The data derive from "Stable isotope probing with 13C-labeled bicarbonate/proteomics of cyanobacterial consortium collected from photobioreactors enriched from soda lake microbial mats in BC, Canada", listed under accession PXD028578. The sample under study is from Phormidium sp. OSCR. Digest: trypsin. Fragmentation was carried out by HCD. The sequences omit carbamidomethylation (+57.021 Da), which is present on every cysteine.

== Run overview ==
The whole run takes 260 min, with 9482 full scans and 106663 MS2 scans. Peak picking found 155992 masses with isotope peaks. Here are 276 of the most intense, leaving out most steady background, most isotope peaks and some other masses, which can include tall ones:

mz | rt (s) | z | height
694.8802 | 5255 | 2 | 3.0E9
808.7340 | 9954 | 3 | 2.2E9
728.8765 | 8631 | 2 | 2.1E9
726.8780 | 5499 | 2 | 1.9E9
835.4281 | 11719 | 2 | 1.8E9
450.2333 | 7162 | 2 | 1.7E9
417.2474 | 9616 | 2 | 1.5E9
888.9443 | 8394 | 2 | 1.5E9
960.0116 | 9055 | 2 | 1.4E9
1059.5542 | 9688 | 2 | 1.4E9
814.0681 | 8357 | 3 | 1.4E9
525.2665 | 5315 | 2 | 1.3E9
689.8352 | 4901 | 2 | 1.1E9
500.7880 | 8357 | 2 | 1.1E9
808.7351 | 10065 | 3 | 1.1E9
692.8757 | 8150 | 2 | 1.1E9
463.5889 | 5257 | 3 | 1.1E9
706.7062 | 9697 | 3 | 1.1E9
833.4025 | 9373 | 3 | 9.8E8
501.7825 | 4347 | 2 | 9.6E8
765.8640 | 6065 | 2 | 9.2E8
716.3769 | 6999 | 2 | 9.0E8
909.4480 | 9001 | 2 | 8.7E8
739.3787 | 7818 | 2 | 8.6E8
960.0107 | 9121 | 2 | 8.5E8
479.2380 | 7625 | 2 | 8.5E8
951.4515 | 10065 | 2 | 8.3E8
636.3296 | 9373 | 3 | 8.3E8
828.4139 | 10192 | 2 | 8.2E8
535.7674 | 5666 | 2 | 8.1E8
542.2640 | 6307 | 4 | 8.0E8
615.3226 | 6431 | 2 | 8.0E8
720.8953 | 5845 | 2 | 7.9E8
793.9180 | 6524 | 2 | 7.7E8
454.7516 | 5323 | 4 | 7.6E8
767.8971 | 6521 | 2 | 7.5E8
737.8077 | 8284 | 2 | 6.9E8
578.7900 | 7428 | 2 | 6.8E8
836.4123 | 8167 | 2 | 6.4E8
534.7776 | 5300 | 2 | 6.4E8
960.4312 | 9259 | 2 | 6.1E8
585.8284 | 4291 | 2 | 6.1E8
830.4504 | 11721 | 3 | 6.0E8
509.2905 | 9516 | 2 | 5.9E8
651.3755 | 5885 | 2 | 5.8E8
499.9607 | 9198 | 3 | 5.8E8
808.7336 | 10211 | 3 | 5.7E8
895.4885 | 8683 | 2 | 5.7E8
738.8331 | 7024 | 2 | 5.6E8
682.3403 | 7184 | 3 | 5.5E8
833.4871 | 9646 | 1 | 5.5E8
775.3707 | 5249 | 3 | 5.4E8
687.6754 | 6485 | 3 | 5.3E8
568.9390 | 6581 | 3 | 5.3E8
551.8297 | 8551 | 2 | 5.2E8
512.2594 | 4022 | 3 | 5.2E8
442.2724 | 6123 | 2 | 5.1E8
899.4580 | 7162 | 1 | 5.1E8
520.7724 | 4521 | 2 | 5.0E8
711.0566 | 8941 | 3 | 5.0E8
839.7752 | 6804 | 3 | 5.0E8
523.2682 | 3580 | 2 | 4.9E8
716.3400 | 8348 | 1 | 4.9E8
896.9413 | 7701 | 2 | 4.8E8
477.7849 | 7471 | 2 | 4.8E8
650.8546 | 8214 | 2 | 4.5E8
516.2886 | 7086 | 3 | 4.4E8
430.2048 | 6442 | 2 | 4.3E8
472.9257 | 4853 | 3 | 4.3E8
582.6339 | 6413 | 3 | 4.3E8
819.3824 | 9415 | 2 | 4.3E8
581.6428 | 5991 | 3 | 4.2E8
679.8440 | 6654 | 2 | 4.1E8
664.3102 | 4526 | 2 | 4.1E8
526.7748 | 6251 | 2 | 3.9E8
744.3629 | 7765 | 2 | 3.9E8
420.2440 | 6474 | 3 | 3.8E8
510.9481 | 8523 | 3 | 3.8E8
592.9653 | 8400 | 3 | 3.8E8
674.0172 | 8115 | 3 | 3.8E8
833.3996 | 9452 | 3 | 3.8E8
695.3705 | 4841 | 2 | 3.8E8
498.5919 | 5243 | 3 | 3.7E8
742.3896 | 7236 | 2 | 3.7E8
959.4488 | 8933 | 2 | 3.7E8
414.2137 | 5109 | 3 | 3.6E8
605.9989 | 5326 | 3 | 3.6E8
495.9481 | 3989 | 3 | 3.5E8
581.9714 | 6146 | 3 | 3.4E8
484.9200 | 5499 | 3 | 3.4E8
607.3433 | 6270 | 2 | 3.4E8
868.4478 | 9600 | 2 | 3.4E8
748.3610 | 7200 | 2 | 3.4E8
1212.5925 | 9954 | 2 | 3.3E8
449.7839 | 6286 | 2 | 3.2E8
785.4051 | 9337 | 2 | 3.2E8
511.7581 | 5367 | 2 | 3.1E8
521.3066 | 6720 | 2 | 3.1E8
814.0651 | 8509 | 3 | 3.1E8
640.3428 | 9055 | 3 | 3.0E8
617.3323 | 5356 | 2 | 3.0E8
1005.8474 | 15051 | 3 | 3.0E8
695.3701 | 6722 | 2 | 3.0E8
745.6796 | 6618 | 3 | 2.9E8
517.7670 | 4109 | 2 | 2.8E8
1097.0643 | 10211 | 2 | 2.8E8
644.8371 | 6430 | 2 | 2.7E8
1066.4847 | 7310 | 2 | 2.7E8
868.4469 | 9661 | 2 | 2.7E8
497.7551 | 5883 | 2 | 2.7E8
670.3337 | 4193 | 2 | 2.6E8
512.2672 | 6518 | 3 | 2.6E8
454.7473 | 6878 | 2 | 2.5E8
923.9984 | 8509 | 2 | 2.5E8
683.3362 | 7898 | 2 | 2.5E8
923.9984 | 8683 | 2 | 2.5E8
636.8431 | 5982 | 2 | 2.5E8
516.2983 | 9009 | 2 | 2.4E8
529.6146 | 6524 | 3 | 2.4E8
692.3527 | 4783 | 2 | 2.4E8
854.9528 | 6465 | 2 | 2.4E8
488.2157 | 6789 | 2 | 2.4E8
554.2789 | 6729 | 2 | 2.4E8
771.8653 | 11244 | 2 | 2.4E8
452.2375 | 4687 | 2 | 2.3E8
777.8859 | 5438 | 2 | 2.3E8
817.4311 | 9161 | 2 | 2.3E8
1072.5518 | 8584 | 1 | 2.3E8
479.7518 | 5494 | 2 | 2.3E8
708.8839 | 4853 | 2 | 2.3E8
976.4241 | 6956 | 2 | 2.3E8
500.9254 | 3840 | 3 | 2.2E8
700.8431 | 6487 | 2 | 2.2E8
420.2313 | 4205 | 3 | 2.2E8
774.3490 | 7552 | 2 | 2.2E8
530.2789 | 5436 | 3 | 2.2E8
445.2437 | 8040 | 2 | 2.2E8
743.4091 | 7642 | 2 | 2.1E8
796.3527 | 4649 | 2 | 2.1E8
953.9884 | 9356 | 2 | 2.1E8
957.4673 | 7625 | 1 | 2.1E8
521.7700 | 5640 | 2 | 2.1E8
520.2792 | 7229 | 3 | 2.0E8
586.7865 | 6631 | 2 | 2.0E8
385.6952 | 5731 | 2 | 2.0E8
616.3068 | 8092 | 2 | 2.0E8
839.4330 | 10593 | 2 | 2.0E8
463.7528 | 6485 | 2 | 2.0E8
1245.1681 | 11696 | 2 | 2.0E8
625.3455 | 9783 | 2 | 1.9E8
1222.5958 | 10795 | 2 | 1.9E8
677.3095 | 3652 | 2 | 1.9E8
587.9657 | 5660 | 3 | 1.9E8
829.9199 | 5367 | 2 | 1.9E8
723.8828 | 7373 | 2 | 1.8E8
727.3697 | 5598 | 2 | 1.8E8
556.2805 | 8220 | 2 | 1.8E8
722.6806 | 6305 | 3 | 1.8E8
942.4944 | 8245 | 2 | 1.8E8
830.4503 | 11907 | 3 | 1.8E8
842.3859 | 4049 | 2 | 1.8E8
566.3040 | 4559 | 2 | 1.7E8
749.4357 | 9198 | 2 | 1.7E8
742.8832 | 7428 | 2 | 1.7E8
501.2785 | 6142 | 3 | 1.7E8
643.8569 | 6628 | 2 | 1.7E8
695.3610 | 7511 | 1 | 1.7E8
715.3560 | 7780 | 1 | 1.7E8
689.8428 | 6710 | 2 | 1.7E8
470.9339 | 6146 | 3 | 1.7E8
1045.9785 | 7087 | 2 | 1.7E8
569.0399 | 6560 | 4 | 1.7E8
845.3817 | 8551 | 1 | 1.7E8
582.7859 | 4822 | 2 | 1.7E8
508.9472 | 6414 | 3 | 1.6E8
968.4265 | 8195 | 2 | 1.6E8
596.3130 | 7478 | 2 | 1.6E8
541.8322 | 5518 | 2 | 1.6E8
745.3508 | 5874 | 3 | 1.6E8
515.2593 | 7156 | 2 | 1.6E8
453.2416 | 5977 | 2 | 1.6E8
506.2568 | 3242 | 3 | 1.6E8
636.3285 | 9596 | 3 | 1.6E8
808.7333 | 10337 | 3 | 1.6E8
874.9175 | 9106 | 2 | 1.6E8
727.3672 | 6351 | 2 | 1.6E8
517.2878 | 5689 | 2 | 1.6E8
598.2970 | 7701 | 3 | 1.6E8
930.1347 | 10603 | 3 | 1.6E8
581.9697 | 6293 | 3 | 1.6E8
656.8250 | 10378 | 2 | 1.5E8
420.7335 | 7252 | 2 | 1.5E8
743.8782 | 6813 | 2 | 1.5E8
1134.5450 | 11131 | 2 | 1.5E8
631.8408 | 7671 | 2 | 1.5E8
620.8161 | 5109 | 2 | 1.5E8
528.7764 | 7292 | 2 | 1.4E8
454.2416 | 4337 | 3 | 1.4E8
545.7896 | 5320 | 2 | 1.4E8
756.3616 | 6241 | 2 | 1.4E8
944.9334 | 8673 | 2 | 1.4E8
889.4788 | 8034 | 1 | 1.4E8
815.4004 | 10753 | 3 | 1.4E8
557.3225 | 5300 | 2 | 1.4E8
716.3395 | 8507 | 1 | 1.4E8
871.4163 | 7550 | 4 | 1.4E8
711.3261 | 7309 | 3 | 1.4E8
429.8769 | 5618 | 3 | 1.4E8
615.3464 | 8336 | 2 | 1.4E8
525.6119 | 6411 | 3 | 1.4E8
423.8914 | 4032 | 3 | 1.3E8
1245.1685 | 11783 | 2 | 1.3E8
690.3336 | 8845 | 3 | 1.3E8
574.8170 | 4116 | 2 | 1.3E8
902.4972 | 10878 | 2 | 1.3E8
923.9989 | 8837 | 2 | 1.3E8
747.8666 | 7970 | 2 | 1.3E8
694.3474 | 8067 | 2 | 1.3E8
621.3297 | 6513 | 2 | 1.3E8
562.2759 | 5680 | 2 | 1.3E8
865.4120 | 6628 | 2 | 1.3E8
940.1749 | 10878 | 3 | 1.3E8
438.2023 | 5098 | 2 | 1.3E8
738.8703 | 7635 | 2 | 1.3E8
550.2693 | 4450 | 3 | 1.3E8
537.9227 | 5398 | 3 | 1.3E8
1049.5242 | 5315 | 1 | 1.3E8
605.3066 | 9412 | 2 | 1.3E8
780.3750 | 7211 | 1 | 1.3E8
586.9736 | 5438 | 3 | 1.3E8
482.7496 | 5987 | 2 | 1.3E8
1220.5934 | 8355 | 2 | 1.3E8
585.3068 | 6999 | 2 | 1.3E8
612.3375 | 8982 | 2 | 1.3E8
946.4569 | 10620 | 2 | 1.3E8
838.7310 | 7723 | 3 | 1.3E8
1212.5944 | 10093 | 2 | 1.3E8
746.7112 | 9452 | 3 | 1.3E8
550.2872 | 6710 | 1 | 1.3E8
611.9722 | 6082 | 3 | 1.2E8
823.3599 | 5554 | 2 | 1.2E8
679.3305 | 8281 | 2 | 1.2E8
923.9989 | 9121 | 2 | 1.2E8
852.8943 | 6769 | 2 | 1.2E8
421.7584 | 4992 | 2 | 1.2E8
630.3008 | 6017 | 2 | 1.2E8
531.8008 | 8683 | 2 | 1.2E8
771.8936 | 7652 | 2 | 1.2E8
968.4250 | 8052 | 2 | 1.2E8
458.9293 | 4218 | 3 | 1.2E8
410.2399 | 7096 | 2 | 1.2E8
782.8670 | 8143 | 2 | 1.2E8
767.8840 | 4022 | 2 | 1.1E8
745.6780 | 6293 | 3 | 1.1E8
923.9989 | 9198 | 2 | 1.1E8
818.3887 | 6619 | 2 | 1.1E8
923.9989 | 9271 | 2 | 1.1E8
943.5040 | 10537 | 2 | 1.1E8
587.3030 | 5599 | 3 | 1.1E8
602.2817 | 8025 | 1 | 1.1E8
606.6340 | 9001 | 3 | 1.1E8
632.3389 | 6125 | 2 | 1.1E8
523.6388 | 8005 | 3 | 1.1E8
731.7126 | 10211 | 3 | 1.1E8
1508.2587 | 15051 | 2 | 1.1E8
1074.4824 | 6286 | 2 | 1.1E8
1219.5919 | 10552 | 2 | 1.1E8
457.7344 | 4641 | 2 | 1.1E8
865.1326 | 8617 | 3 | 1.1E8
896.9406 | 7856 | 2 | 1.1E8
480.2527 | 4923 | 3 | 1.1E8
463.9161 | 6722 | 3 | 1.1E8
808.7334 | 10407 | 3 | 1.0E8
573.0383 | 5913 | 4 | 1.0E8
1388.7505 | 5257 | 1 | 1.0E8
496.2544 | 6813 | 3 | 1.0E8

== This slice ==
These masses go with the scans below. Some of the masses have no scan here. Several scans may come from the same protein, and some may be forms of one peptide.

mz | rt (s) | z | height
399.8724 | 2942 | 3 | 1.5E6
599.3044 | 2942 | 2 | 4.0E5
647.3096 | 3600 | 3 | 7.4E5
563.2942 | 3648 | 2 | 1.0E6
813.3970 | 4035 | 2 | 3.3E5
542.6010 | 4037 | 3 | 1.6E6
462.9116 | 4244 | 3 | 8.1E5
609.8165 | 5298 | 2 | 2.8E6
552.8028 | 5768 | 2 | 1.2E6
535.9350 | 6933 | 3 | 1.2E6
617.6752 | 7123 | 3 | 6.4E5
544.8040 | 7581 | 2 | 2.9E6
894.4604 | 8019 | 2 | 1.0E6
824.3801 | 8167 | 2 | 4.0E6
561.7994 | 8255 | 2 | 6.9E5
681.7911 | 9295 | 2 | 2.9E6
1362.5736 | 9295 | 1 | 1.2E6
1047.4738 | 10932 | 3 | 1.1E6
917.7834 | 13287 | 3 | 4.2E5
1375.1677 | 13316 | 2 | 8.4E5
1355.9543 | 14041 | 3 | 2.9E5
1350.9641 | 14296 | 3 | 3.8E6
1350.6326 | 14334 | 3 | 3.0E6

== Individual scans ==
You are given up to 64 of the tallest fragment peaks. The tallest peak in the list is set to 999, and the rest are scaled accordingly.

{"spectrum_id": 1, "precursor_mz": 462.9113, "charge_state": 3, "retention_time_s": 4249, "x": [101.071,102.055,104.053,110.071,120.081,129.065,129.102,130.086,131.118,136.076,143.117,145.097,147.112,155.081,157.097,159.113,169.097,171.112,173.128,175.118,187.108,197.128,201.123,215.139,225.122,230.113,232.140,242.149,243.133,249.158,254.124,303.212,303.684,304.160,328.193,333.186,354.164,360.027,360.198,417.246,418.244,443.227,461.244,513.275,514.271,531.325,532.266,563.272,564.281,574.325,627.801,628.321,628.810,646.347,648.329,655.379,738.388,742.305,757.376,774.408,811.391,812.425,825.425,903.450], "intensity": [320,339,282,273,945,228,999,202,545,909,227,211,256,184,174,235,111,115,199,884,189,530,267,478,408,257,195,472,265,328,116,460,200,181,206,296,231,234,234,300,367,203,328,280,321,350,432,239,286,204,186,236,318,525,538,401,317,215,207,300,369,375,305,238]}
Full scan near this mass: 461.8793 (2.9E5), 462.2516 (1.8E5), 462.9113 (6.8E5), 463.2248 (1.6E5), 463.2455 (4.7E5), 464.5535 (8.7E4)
Interpreted peaks: 147.112 [y1] | 303.212 [y2] | 418.244 [y3] | 531.325 [y4] | 646.347 [y5] | 774.408 [y6] | 903.450 [y7] | 242.149 [b2] | 129.102 [y1-H2O] | 130.086 [y1-NH3] | 757.376 [y6-NH3] | 443.227 [y7-H2O 2+] | 564.281 [y9-H2O 2+] | 628.321 [y10-H2O 2+] | 628.810 [y10-NH3 2+] | 225.122 [b2-NH3] | 354.164 [b3-NH3] | 101.071 [imm(Q)] | 102.055 [imm(E)]
Peptide call: LQELEQDIDRK [confident]

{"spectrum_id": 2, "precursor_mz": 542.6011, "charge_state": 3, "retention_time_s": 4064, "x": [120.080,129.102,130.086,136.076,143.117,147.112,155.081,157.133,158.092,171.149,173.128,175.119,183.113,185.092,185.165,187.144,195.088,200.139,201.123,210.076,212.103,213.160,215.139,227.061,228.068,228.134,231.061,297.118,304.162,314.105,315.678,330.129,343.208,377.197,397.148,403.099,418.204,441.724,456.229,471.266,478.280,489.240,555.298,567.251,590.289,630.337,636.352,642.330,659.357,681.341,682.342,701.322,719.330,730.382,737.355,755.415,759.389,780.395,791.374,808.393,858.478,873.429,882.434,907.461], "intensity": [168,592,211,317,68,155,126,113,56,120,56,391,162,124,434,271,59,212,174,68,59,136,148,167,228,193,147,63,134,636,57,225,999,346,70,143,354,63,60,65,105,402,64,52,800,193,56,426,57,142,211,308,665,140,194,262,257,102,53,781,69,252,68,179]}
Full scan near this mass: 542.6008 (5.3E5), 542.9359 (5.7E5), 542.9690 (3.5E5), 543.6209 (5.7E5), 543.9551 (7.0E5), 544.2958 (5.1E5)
Interpreted peaks: 304.162 [y2] | 418.204 [y3] | 489.240 [y4] | 590.289 [y5] | 719.330 [y6] | 228.134 [b2] | 478.280 [b4] | 737.355 [b7] | 808.393 [b8] | 907.461 [b9] | 701.322 [y6-H2O] | 791.374 [b8-NH3] | 200.139 [a2] | 780.395 [a8] | 397.148 [internal HGSD]
Peptide call: NLIHGSDAVETANRE [confident]

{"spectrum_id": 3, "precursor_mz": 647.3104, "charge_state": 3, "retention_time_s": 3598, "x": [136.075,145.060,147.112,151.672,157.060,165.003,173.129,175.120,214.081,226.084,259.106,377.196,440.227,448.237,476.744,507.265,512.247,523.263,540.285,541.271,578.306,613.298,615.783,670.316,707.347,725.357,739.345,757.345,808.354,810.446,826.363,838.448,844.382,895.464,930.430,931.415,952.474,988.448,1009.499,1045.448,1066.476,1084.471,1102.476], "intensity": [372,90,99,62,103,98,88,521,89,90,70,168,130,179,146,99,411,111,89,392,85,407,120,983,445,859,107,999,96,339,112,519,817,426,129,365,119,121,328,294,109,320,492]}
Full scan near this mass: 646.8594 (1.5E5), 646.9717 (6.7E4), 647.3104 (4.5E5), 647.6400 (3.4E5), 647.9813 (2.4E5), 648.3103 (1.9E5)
Interpreted peaks: 175.120 [y1] | 512.247 [y4] | 613.298 [y5] | 670.316 [y6] | 757.345 [y7] | 844.382 [y8] | 931.415 [y9] | 988.448 [y10] | 1045.448 [y11] | 1102.476 [y12] | 440.227 [b4] | 541.271 [b5] | 725.357 [b7] | 838.448 [b8] | 895.464 [b9] | 448.237 [b9 2+] | 952.474 [b10] | 476.744 [b10 2+] | 1009.499 [b11] | 739.345 [y7-H2O] | 826.363 [y8-H2O] | 1084.471 [y12-H2O] | 523.263 [b5-H2O] | 707.347 [b7-H2O] | 810.446 [a8] | 145.060 [internal GS] | 259.106 [internal GGGS] | 136.075 [imm(Y)]
Peptide call: RPGETPSLGGGSSSGTSSYR [confident]

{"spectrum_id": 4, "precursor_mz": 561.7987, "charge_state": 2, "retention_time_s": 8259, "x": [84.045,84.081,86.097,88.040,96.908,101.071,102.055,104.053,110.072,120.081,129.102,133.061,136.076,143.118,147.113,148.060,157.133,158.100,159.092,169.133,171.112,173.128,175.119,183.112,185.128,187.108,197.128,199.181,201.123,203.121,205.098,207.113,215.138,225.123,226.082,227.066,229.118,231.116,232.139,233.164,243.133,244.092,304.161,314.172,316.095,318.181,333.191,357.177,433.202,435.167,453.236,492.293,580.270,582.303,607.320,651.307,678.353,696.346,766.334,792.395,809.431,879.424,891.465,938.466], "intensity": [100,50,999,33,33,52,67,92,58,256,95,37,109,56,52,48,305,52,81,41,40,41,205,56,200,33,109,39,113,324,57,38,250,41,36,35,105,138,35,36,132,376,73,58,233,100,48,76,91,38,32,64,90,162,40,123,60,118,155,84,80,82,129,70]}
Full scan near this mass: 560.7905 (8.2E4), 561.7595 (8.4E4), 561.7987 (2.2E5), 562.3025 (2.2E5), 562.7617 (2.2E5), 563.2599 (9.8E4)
Interpreted peaks: 175.119 [y1] | 582.303 [y4] | 696.346 [y5] | 809.431 [y6] | 938.466 [y7] | 185.128 [b2] | 314.172 [b3] | 792.395 [y6-NH3] | 157.133 [a2] | 357.177 [internal ELN] | 84.045 [imm(E-H2O)] | 86.097 [imm(L/I)] | 102.055 [imm(E)] | 120.081 [imm(F)] | 136.076 [imm(Y)]
Peptide call: ALELNPYFR [confident]
Likely interfering peptide: MVVNADIFGR, 2+, precursor 561.29. Ions: 231.116 [b2] | 232.139 [y2] | 492.293 [y4] | 607.320 [y5] | 678.353 [y6] | 891.465 [y8]

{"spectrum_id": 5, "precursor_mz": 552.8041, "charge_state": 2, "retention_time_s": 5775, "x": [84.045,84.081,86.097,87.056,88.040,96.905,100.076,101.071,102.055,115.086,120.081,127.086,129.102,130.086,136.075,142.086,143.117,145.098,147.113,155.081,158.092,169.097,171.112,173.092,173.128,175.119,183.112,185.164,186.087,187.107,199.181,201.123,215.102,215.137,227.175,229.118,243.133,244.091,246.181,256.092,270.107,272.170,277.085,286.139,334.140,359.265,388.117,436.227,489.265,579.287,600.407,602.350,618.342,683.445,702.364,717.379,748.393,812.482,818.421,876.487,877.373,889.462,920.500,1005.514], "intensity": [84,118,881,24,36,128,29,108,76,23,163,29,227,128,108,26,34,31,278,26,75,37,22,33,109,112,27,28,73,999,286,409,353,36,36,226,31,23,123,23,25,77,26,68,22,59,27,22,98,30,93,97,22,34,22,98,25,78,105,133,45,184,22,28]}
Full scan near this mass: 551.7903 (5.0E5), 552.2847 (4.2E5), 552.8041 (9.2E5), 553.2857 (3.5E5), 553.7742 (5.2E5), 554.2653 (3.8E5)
Interpreted peaks: 147.113 [y1] | 246.181 [y2] | 359.265 [y3] | 600.407 [y5] | 876.487 [y7] | 229.118 [b2] | 129.102 [y1-H2O] | 130.086 [y1-NH3] | 683.445 [y6-CH4SO] | 812.482 [y7-CH4SO] | 201.123 [a2] | 84.045 [imm(E-H2O)] | 84.081 [imm(K-NH3)] | 86.097 [imm(L/I)] | 101.071 [imm(Q)] | 102.055 [imm(E)]
Peptide call: VEEM(ox)LQLVK [confident]

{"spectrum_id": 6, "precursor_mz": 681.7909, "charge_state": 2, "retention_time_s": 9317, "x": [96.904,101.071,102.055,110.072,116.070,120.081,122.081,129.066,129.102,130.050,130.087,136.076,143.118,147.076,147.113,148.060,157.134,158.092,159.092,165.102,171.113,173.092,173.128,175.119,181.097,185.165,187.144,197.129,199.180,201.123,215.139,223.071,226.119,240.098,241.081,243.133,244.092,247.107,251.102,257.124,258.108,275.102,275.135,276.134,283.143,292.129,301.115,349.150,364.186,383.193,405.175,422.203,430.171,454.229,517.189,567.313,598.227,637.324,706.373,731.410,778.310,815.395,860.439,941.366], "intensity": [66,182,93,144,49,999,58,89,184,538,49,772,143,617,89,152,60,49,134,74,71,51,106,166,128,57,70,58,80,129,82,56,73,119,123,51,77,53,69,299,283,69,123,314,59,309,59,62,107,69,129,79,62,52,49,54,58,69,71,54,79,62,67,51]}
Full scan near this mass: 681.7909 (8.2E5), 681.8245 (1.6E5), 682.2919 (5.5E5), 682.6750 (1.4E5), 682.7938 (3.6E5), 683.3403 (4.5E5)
Interpreted peaks: 147.076 [y1] | 275.135 [y2] | 422.203 [y3] | 292.129 [b2] | 778.310 [b6] | 129.066 [y1-H2O] | 130.050 [y1-NH3] | 257.124 [y2-H2O] | 258.108 [y2-NH3] | 405.175 [y3-NH3] | 275.102 [b2-NH3] | 244.092 [internal DQ] | 276.134 [internal FQ] | 301.115 [internal DQG] | 349.150 [internal QGY] | 430.171 [internal QWD] | 101.071 [imm(Q)] | 120.081 [imm(F)] | 136.076 [imm(Y)] | 159.092 [imm(W)]
Peptide call: YQWDQGYFQQ [confident]

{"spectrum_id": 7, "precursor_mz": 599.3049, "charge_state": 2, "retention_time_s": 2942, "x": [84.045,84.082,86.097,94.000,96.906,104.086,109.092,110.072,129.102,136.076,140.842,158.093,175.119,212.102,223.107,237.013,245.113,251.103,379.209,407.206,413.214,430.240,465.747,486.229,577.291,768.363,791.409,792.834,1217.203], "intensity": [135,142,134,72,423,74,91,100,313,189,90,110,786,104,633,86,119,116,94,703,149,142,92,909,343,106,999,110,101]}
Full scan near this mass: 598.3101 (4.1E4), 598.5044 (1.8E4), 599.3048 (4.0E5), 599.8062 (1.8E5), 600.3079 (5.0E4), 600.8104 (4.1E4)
Interpreted peaks: 175.119 [y1] | 430.240 [y4] | 791.409 [y7] | 251.103 [b2] | 407.206 [b3] | 768.363 [b6] | 158.093 [y1-NH3] | 413.214 [y4-NH3] | 465.747 [y8-NH3 2+] | 223.107 [a2] | 379.209 [a3] | 136.076 [imm(Y)]
Peptide call: SYRPYTPGTR [probable]

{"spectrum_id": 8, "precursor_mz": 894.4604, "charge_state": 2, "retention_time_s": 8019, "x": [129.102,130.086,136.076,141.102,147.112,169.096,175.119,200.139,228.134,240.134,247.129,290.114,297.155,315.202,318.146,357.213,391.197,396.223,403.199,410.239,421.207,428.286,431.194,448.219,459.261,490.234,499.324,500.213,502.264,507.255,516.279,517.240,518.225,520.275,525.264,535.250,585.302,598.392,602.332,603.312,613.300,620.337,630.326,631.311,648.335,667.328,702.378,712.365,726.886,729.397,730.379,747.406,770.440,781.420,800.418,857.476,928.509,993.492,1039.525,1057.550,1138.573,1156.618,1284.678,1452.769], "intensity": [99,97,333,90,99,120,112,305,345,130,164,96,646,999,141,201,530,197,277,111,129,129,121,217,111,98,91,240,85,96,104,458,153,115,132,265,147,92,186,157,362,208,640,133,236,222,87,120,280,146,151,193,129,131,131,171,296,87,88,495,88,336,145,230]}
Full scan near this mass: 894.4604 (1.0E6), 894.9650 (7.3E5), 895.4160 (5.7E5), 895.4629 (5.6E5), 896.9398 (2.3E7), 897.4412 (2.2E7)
Interpreted peaks: 147.112 [y1] | 315.202 [y3] | 428.286 [y4] | 499.324 [y5] | 598.392 [y6] | 770.440 [y8] | 857.476 [y9] | 928.509 [y10] | 1057.550 [y11] | 1156.618 [y12] | 1284.678 [y13] | 1452.769 [y15] | 726.886 [y15 2+] | 800.418 [y16 2+] | 129.102 [y1-H2O] | 130.086 [y1-NH3] | 200.139 [y2-H2O] | 520.275 [y11-H2O 2+] | 318.146 [b3-H2O] | 297.155 [internal PAQ] | 396.223 [internal PAQV] | 403.199 [internal SFPA] | 525.264 [internal PAQVE]
Peptide call: TSFPAQVEASGDVALPAK [confident]

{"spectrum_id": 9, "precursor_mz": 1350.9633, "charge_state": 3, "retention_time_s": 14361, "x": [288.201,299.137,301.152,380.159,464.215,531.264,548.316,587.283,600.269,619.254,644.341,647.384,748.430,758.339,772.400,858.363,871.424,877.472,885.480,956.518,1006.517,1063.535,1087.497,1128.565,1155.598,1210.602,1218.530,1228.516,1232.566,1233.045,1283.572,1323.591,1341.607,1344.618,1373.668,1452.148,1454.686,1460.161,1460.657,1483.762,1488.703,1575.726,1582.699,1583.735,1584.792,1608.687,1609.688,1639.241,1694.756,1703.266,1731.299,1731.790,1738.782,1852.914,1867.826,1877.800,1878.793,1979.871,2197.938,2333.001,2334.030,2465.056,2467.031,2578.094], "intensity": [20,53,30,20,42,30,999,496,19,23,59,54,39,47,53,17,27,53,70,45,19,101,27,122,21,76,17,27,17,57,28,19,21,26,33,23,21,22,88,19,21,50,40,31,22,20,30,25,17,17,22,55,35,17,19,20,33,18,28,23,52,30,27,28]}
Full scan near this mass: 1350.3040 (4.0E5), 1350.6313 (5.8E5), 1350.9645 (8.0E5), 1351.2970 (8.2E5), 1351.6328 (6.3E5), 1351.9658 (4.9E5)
Interpreted peaks: 288.201 [y2] | 548.316 [y4] | 647.384 [y5] | 748.430 [y6] | 877.472 [y7] | 1006.517 [y8] | 1063.535 [y9] | 1210.602 [y10] | 1373.668 [y11] | 1488.703 [y12] | 1575.726 [y13] | 1738.782 [y14] | 1867.826 [y15] | 2197.938 [y18] | 858.363 [b7] | 1228.516 [b12] | 1341.607 [b13] | 1454.686 [b14] | 1852.914 [b18] | 380.159 [b3-H2O] | 1323.591 [b13-H2O] | 1344.618 [prec-H2O 3+]
Peptide call: YFSIMSEGGQGALIDALVDSQEYSDYFGEETVPYLR at M+1 [confident]

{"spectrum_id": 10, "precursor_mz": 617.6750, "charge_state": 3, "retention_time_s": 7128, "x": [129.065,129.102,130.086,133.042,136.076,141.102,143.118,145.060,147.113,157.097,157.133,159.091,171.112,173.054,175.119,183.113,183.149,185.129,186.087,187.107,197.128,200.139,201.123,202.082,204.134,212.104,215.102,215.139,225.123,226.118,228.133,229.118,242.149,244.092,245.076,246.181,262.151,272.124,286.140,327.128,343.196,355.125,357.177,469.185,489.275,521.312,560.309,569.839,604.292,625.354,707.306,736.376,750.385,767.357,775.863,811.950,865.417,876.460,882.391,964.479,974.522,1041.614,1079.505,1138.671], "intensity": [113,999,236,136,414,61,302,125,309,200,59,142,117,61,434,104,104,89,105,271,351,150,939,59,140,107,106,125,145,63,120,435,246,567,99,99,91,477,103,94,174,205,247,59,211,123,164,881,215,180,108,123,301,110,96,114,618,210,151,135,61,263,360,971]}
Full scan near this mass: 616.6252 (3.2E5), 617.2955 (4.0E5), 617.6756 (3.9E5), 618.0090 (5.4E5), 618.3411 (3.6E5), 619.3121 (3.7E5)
Interpreted peaks: 147.113 [y1] | 204.134 [y2] | 1041.614 [y9] | 521.312 [y9 2+] | 1138.671 [y10] | 569.839 [y10 2+] | 811.950 [y15 2+] | 229.118 [b2] | 129.102 [y1-H2O] | 130.086 [y1-NH3] | 187.107 [y2-NH3] | 625.354 [y11-NH3 2+] | 201.123 [a2] | 242.149 [internal GAL] | 244.092 [internal DGA] | 357.177 [internal DGAL]
Peptide call: VEDGALQPPFQRPIVGK [probable]

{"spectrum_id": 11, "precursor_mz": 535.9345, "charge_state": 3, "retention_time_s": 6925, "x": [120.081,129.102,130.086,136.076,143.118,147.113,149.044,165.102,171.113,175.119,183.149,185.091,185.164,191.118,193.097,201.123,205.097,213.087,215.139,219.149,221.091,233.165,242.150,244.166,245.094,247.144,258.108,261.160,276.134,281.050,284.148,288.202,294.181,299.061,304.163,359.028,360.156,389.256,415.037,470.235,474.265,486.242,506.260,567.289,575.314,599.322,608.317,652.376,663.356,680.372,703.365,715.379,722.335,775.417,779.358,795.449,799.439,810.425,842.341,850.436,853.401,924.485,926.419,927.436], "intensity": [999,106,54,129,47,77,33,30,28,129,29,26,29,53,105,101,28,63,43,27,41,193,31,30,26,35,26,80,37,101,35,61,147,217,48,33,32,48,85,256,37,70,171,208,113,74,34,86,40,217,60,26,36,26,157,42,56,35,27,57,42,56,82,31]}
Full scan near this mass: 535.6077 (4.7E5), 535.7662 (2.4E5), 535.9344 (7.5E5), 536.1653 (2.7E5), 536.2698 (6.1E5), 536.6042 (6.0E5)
Interpreted peaks: 147.113 [y1] | 294.181 [y2] | 506.260 [y4] | 722.335 [y6] | 779.358 [y7] | 926.419 [y8] | 470.235 [b4] | 567.289 [b5] | 284.148 [b5 2+] | 680.372 [b6] | 129.102 [y1-H2O] | 130.086 [y1-NH3] | 652.376 [a6] | 185.091 [internal PD-CO] | 205.097 [internal FG] | 213.087 [internal PD] | 233.165 [internal LF-CO] | 261.160 [internal LF] | 360.156 [internal PDF] | 120.081 [imm(F)]
Peptide call: TRPDPLFGSEPDFK [confident]

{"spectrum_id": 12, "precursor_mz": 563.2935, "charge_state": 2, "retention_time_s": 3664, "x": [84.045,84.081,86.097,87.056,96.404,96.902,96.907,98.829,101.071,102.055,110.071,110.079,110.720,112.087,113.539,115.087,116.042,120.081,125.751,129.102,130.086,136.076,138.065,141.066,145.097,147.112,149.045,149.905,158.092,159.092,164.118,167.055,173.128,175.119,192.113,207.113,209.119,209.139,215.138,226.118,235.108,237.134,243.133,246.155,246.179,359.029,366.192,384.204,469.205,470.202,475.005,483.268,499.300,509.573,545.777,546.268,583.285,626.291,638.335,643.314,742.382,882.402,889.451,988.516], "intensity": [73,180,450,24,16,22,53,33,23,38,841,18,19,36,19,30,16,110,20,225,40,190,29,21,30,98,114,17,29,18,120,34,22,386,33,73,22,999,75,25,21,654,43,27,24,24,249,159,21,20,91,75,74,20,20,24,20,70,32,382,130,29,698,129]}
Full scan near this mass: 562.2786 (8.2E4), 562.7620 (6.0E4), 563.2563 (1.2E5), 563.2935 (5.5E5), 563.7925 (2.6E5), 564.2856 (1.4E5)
Interpreted peaks: 175.119 [y1] | 546.268 [y5] | 643.314 [y6] | 742.382 [y7] | 889.451 [y8] | 988.516 [y9] | 237.134 [b2] | 384.204 [b3] | 483.268 [b4] | 158.092 [y1-NH3] | 626.291 [y6-NH3] | 366.192 [b3-H2O] | 209.139 [a2] | 226.118 [internal PQ] | 469.205 [internal PQAGD] | 84.045 [imm(Q-NH3)] | 101.071 [imm(Q)] | 110.071 [imm(H)] | 112.087 [imm(R-NH3)] | 120.081 [imm(F)]
Peptide call: HVFVPQAGDR [confident]

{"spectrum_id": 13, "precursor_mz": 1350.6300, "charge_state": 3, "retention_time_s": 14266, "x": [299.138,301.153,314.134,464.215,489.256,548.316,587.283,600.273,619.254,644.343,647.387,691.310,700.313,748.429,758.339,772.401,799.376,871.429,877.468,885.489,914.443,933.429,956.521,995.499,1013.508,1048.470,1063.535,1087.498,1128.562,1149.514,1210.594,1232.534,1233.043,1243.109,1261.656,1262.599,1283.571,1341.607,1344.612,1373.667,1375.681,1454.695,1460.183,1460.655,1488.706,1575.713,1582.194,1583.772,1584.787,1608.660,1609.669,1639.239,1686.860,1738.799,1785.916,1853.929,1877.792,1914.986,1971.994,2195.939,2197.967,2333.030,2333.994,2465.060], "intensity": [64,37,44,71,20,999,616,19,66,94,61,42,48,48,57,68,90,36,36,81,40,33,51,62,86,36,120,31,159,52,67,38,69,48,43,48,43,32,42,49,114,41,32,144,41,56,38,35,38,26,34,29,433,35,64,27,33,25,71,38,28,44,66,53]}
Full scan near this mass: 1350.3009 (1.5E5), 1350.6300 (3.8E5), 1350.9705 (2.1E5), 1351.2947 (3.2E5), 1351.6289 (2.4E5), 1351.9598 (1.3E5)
Interpreted peaks: 548.316 [y4] | 647.387 [y5] | 748.429 [y6] | 877.468 [y7] | 1063.535 [y9] | 1210.594 [y10] | 1373.667 [y11] | 1488.706 [y12] | 1575.713 [y13] | 1738.799 [y14] | 2197.967 [y18] | 1341.607 [b13] | 1454.695 [b14] | 1232.534 [y21-NH3 2+] | 1344.612 [prec-H2O 3+] | 1233.043 [y21-NH3 2+ M+1]
Peptide call: YFSIMSEGGQGALIDALVDSQEYSDYFGEETVPYLR [probable]

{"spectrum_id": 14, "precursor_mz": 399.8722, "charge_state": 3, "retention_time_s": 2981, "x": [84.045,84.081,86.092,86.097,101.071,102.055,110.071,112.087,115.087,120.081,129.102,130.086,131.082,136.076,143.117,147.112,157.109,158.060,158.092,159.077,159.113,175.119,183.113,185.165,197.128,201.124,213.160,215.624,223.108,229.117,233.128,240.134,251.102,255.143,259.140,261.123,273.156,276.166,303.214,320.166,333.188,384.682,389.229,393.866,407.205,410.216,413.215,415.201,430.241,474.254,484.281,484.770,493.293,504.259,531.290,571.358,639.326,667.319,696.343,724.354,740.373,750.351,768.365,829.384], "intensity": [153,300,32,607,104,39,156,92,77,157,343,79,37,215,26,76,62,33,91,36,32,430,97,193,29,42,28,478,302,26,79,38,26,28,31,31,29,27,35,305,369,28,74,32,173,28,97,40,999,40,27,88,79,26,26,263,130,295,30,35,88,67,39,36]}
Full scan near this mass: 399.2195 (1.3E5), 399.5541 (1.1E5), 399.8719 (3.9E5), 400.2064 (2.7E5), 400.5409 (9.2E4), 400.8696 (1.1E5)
Same neutral mass as scan 7, in a different charge state. Recurring here: scan 7's b2, b3, b6, y1 and y4.
Interpreted peaks: 175.119 [y1] | 276.166 [y2] | 333.188 [y3] | 430.241 [y4] | 215.624 [y4 2+] | 531.290 [y5] | 474.254 [y8 2+] | 251.102 [b2] | 407.205 [b3] | 504.259 [b4] | 667.319 [b5] | 768.365 [b6] | 384.682 [b6 2+] | 157.109 [y1-H2O] | 158.092 [y1-NH3] | 259.140 [y2-NH3] | 413.215 [y4-NH3] | 750.351 [b6-H2O] | 223.108 [a2] | 639.326 [a5] | 740.373 [a6] | 393.866 [prec-H2O 3+] | 131.082 [internal GT-CO] | 159.077 [internal GT] | 233.128 [internal PY-CO] | 261.123 [internal PY] | 112.087 [imm(R-NH3)] | 136.076 [imm(Y)]
Peptide call: SYRPYTPGTR [confident]

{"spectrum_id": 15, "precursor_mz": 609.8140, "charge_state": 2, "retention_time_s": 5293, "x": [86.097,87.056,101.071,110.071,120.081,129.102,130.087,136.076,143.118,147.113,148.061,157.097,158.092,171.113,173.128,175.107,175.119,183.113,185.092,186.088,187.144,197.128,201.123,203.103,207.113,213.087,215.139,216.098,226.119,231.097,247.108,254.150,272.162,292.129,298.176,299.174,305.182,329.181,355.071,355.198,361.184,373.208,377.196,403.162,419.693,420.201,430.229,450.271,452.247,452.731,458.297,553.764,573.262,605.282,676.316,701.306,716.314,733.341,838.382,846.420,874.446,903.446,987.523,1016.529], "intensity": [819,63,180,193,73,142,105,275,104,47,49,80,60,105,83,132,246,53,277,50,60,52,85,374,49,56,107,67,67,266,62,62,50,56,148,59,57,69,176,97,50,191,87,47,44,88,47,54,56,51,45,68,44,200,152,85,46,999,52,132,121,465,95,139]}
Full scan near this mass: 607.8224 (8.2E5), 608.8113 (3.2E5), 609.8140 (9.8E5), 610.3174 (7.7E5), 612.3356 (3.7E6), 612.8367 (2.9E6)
Interpreted peaks: 175.119 [y1] | 420.201 [y3] | 605.282 [y5] | 676.316 [y6] | 733.341 [y7] | 846.420 [y8] | 903.446 [y9] | 1016.529 [y10] | 203.103 [b2] | 373.208 [b4] | 158.092 [y1-NH3] | 716.314 [y7-NH3] | 185.092 [b2-H2O] | 298.176 [b3-H2O] | 355.198 [b4-H2O] | 175.107 [a2] | 143.118 [internal LG-CO] | 171.113 [internal LG] | 186.088 [internal GQ] | 187.144 [internal TL-CO] | 197.128 [internal TL-H2O] | 215.139 [internal TL] | 254.150 [internal TLG-H2O] | 272.162 [internal TLG] | 86.097 [imm(L/I)] | 87.056 [imm(N)] | 101.071 [imm(Q)]
Peptide call: TTLGIGAGQMNR [confident]

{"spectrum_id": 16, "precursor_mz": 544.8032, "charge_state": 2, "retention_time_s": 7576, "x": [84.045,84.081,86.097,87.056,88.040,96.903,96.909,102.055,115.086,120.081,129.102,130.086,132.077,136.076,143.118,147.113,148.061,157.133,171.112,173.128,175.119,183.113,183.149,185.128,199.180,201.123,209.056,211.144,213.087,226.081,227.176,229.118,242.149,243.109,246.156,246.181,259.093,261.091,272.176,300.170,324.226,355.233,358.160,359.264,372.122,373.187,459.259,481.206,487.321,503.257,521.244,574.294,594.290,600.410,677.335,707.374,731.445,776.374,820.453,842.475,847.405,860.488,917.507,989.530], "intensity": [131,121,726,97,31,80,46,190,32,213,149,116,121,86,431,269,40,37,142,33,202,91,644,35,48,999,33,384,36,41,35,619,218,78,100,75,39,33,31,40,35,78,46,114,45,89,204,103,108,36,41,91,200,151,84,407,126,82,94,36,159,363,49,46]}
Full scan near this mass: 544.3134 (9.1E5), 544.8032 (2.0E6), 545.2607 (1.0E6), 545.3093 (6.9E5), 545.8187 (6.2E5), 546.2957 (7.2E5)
Relative to scan 5, the neutral mass is about 16.00 Da lighter. The peaks in common include scan 5's b2, y1, y2, y3 and y5. Shifted by that mass: scan 5's y7 to 860.488.
Interpreted peaks: 147.113 [y1] | 246.181 [y2] | 359.264 [y3] | 487.321 [y4] | 600.410 [y5] | 731.445 [y6] | 860.488 [y7] | 989.530 [y8] | 229.118 [b2] | 358.160 [b3] | 129.102 [y1-H2O] | 130.086 [y1-NH3] | 842.475 [y7-H2O] | 201.123 [a2] | 355.233 [internal LQL] | 373.187 [internal MLQ] | 84.045 [imm(E-H2O)] | 84.081 [imm(K-NH3)] | 86.097 [imm(L/I)] | 102.055 [imm(E)]
Peptide call: VEEMLQLVK [confident]
Likely interfering peptide: GIPIIICSSK, 2+, precursor 544.31. Ions: 171.112 [b2] | 481.206 [y4] | 594.290 [y5] | 707.374 [y6] | 820.453 [y7] | 917.507 [y8]

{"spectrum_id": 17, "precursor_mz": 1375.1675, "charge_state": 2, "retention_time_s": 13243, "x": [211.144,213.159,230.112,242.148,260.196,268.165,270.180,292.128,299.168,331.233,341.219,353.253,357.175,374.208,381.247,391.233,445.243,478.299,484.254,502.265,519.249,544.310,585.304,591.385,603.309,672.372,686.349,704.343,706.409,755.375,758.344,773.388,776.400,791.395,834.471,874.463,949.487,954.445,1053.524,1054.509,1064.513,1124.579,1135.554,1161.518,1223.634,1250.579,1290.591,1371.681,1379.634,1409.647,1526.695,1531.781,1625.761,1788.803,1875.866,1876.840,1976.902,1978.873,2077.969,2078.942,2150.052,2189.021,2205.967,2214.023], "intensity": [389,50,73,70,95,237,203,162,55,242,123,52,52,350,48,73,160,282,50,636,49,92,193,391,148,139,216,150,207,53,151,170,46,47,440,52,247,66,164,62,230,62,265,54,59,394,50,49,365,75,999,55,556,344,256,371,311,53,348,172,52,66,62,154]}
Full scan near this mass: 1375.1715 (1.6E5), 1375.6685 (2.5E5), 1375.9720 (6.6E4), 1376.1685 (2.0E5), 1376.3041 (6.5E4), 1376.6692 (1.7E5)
Interpreted peaks: 260.196 [y2] | 331.233 [y3] | 478.299 [y4] | 591.385 [y5] | 706.409 [y6] | 834.471 [y8] | 949.487 [y9] | 1064.513 [y10] | 1135.554 [y11] | 1250.579 [y12] | 1379.634 [y13] | 1526.695 [y14] | 1625.761 [y15] | 1788.803 [y16] | 1875.866 [y17] | 1976.902 [y18] | 2077.969 [y19] | 268.165 [b3] | 381.247 [b4] | 544.310 [b5] | 672.372 [b6] | 874.463 [b8] | 1223.634 [b11] | 353.253 [a4] | 211.144 [internal PI] | 230.112 [internal QT] | 292.128 [internal YQ] | 357.175 [internal GADL] | 374.208 [internal PIY] | 502.265 [internal PIYQ] | 603.309 [internal PIYQT]
Peptide call: AVPIYQTTSYVFEDADDGADLFALK [confident]

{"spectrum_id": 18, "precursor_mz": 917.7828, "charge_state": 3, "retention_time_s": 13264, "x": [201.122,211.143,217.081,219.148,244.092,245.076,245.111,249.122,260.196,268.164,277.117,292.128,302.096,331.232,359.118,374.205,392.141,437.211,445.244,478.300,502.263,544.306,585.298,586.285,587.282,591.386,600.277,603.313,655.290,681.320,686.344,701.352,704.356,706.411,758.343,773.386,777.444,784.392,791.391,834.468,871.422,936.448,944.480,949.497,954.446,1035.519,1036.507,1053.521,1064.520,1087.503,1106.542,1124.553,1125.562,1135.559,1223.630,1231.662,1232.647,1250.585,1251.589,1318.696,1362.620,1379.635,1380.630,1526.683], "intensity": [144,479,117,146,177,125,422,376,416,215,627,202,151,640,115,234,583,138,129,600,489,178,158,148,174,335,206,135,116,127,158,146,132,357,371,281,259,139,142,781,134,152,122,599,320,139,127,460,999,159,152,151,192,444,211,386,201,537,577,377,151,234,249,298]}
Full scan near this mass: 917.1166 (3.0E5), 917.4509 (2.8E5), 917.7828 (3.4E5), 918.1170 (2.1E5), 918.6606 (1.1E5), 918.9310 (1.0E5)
Interpreted peaks: 260.196 [y2] | 331.232 [y3] | 478.300 [y4] | 591.386 [y5] | 706.411 [y6] | 777.444 [y7] | 834.468 [y8] | 949.497 [y9] | 1064.520 [y10] | 1135.559 [y11] | 1250.585 [y12] | 1379.635 [y13] | 1526.683 [y14] | 268.164 [b3] | 544.306 [b5] | 1124.553 [b10] | 1223.630 [b11] | 1106.542 [b10-H2O] | 211.143 [internal PI] | 217.081 [internal ED-CO] | 244.092 [internal DGA] | 245.076 [internal ED] | 249.122 [internal FE-CO] | 277.117 [internal FE] | 292.128 [internal YQ] | 302.096 [internal DAD] | 359.118 [internal ADDG] | 374.205 [internal PIY] | 392.141 [internal FED] | 502.263 [internal PIYQ] | 603.313 [internal PIYQT] | 704.356 [internal PIYQTT] | 1125.562 [b10 M+1] | 1251.589 [y12 M+1] | 1380.630 [y13 M+1]
Peptide call: AVPIYQTTSYVFEDADDGADLFALK at M+2 [confident]

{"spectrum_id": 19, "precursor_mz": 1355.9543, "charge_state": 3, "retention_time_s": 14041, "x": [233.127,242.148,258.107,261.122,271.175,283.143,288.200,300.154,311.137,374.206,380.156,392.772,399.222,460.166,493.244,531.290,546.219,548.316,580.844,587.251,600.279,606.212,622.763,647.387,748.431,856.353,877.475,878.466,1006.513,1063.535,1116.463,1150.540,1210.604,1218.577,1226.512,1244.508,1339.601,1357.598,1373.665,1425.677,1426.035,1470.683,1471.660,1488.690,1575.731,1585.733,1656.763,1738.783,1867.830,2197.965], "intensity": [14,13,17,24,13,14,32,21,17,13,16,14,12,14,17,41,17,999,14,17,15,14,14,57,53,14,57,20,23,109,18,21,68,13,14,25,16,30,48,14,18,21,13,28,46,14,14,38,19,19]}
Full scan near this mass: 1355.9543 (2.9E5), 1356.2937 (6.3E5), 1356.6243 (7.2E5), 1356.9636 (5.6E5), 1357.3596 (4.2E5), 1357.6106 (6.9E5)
Compared with scan 13, this peptide measures about 15.97 Da heavier. Shared peaks include that scan's y7, y9, y10, y11, y12, y13, y14 and y18. Moved by the same mass: that scan's b13 to 1357.598, b14 to 1470.683.
Interpreted peaks: 288.200 [y2] | 548.316 [y4] | 647.387 [y5] | 748.431 [y6] | 877.475 [y7] | 1006.513 [y8] | 1063.535 [y9] | 1210.604 [y10] | 1373.665 [y11] | 1488.690 [y12] | 1575.731 [y13] | 1738.783 [y14] | 1867.830 [y15] | 2197.965 [y18] | 311.137 [b2] | 1116.463 [b10] | 1244.508 [b12] | 1357.598 [b13] | 1470.683 [b14] | 1585.733 [b15] | 1656.763 [b16] | 271.175 [y2-NH3] | 531.290 [y4-NH3] | 1471.660 [y12-NH3] | 380.156 [b3-H2O] | 493.244 [b4-H2O] | 856.353 [b7-H2O] | 1226.512 [b12-H2O] | 1339.601 [b13-H2O] | 283.143 [a2] | 233.127 [internal PY-CO] | 242.148 [internal GAL] | 258.107 [internal QE] | 261.122 [internal PY] | 300.154 [internal IDA] | 374.206 [internal PYL] | 399.222 [internal DALV] | 460.166 [internal DSQE]
Peptide call: YFSIM(ox)SEGGQGALIDALVDSQEYSDYFGEETVPYLR [confident]

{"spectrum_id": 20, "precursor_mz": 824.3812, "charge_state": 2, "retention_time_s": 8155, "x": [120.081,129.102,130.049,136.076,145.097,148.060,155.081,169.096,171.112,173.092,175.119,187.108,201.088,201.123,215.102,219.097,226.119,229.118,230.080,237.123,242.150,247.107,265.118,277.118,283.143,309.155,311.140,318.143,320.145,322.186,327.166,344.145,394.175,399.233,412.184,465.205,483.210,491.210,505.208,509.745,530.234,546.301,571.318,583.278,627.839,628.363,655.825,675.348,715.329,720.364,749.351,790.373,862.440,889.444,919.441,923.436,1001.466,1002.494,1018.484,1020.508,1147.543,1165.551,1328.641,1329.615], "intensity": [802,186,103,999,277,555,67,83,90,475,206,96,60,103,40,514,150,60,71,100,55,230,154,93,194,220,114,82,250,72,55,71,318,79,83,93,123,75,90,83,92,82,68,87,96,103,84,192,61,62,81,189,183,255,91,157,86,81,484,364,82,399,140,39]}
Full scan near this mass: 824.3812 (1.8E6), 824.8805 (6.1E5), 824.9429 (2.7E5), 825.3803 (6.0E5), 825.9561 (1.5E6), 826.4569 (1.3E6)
Interpreted peaks: 148.060 [y1] | 219.097 [y2] | 320.145 [y3] | 483.210 [y4] | 399.233 [b4] | 546.301 [b5] | 675.348 [b6] | 790.373 [b7] | 889.444 [b8] | 1018.484 [b9] | 509.745 [b9 2+] | 1165.551 [b10] | 583.278 [b10 2+] | 715.329 [b12 2+] | 130.049 [y1-H2O] | 201.088 [y2-H2O] | 465.205 [y4-H2O] | 1001.466 [b9-NH3] | 1147.543 [b10-H2O] | 129.102 [a2] | 145.097 [internal TA-CO] | 155.081 [internal TA-H2O] | 173.092 [internal TA] | 187.108 [internal DV-CO] | 201.123 [internal VE-CO] | 215.102 [internal DV] | 229.118 [internal VE] | 237.123 [internal YT-CO] | 247.107 [internal YT-H2O] | 265.118 [internal YT] | 277.118 [internal FE] | 283.143 [internal FY-CO] | 311.140 [internal FY] | 344.145 [internal EDV] | 394.175 [internal FYT-H2O] | 412.184 [internal FYT] | 491.210 [internal FEDV] | 120.081 [imm(F)] | 136.076 [imm(Y)]
Peptide call: VGNKFEDVEFYTAE [confident]

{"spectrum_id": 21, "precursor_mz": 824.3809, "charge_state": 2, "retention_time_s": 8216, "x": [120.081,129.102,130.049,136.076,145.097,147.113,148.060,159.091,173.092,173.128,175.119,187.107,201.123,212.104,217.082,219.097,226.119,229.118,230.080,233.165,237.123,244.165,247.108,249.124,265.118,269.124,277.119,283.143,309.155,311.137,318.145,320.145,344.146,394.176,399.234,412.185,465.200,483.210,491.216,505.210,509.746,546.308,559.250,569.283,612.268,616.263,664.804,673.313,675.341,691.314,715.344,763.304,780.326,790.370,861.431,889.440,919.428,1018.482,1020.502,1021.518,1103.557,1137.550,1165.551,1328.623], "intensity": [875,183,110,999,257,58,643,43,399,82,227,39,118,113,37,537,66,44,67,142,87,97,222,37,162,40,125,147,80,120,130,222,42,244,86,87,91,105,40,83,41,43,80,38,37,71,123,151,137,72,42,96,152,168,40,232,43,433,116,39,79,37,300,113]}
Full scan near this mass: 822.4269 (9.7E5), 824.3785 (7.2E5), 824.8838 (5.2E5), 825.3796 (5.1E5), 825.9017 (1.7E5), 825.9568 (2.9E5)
The same precursor as scan 20. The peaks in common include that scan's b9, b9 2+, b10, b12 2+, y1, y2, y3 and y4.
Interpreted peaks: 148.060 [y1] | 219.097 [y2] | 320.145 [y3] | 483.210 [y4] | 399.234 [b4] | 546.308 [b5] | 675.341 [b6] | 790.370 [b7] | 889.440 [b8] | 1018.482 [b9] | 509.746 [b9 2+] | 1165.551 [b10] | 1328.623 [b11] | 664.804 [b11 2+] | 715.344 [b12 2+] | 130.049 [y1-H2O] | 465.200 [y4-H2O] | 612.268 [y5-H2O] | 129.102 [a2] | 1137.550 [a10] | 145.097 [internal TA-CO] | 173.092 [internal TA] | 201.123 [internal VE-CO] | 229.118 [internal VE] | 237.123 [internal YT-CO] | 247.108 [internal YT-H2O] | 249.124 [internal FE-CO] | 265.118 [internal YT] | 277.119 [internal FE] | 283.143 [internal FY-CO] | 311.137 [internal FY] | 344.146 [internal EDV] | 394.176 [internal FYT-H2O] | 412.185 [internal FYT] | 491.216 [internal FEDV] | 120.081 [imm(F)] | 136.076 [imm(Y)]
Peptide call: VGNKFEDVEFYTAE [confident]

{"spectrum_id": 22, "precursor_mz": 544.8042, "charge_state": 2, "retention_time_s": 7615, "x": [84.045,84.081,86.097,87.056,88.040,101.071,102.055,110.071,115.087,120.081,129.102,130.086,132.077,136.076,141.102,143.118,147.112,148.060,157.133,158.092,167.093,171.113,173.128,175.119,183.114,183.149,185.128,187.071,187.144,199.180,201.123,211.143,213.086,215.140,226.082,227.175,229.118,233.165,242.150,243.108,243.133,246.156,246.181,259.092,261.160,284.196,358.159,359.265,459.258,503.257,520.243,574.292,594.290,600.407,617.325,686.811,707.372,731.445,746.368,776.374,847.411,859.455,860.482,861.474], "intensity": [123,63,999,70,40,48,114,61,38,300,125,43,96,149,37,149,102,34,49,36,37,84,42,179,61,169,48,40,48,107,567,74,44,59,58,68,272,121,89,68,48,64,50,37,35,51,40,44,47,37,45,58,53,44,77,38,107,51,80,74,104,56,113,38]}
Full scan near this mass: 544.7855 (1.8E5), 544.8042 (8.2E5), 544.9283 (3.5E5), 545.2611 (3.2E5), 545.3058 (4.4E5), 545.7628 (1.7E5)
The same precursor as scan 16. The peaks in common include that scan's b2, b3, y1, y2, y3, y5, y6 and y7.
Interpreted peaks: 147.112 [y1] | 246.181 [y2] | 359.265 [y3] | 600.407 [y5] | 731.445 [y6] | 860.482 [y7] | 229.118 [b2] | 358.159 [b3] | 129.102 [y1-H2O] | 130.086 [y1-NH3] | 201.123 [a2] | 84.045 [imm(E-H2O)] | 84.081 [imm(K-NH3)] | 86.097 [imm(L/I)] | 101.071 [imm(Q)] | 102.055 [imm(E)]
Peptide call: VEEMLQLVK [confident]

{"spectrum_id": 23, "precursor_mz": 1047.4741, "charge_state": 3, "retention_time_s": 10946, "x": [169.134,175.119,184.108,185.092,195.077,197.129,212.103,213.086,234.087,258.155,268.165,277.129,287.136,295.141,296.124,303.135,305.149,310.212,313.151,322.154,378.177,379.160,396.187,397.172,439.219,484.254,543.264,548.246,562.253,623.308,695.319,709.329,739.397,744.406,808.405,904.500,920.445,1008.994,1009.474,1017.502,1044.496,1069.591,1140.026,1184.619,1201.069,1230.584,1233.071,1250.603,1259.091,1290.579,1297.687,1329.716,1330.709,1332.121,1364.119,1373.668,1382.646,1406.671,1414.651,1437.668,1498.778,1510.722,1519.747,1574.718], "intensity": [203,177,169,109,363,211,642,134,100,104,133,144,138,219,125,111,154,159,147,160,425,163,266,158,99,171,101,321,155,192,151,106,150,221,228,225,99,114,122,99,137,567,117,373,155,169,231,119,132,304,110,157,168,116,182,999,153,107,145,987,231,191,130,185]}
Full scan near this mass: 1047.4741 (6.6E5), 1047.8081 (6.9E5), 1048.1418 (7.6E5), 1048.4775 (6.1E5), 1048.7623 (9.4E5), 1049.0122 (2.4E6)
Interpreted peaks: 175.119 [y1] | 1437.668 [y13] | 1574.718 [y14] | 1008.994 [y18 2+] | 1140.026 [y20 2+] | 1233.071 [y22 2+] | 1290.579 [y23 2+] | 1364.119 [y24 2+] | 1414.651 [y25 2+] | 212.103 [b2] | 313.151 [b3] | 195.077 [b2-NH3] | 295.141 [b3-H2O] | 296.124 [b3-NH3] | 396.187 [b4-H2O] | 397.172 [b4-NH3] | 543.264 [b5-H2O] | 184.108 [a2] | 562.253 [internal PTTFD]
Peptide call: NPTTFDGEFDISELHPATSSSDIFPEMR [probable]

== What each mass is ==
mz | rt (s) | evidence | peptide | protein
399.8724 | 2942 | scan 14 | SYRPYTPGTR | rplB
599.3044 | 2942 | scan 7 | SYRPYTPGTR | rplB
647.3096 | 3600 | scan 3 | RPGETPSLGGGSSSGTSSYR | -
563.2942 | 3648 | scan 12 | HVFVPQAGDR | -
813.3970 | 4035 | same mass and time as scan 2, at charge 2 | NLIHGSDAVETANRE | -
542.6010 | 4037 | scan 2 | NLIHGSDAVETANRE | -
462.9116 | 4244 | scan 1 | LQELEQDIDRK | -
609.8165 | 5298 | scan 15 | TTLGIGAGQMNR | -
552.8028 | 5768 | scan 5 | VEEM(ox)LQLVK | -
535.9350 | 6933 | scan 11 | TRPDPLFGSEPDFK | -
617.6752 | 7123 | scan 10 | VEDGALQPPFQRPIVGK | -
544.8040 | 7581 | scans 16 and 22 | VEEMLQLVK | -
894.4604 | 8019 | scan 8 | TSFPAQVEASGDVALPAK | -
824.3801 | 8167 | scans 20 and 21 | VGNKFEDVEFYTAE | -
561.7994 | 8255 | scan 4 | ALELNPYFR | -
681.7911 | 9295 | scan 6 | YQWDQGYFQQ | -
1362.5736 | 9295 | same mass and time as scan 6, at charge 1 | YQWDQGYFQQ | -
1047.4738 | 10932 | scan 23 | NPTTFDGEFDISELHPATSSSDIFPEMR | -
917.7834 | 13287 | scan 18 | AVPIYQTTSYVFEDADDGADLFALK at M+2 | -
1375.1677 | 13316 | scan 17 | AVPIYQTTSYVFEDADDGADLFALK | -
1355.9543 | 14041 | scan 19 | YFSIM(ox)SEGGQGALIDALVDSQEYSDYFGEETVPYLR | -
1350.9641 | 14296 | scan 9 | YFSIMSEGGQGALIDALVDSQEYSDYFGEETVPYLR at M+1 | -
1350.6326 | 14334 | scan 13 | YFSIMSEGGQGALIDALVDSQEYSDYFGEETVPYLR | -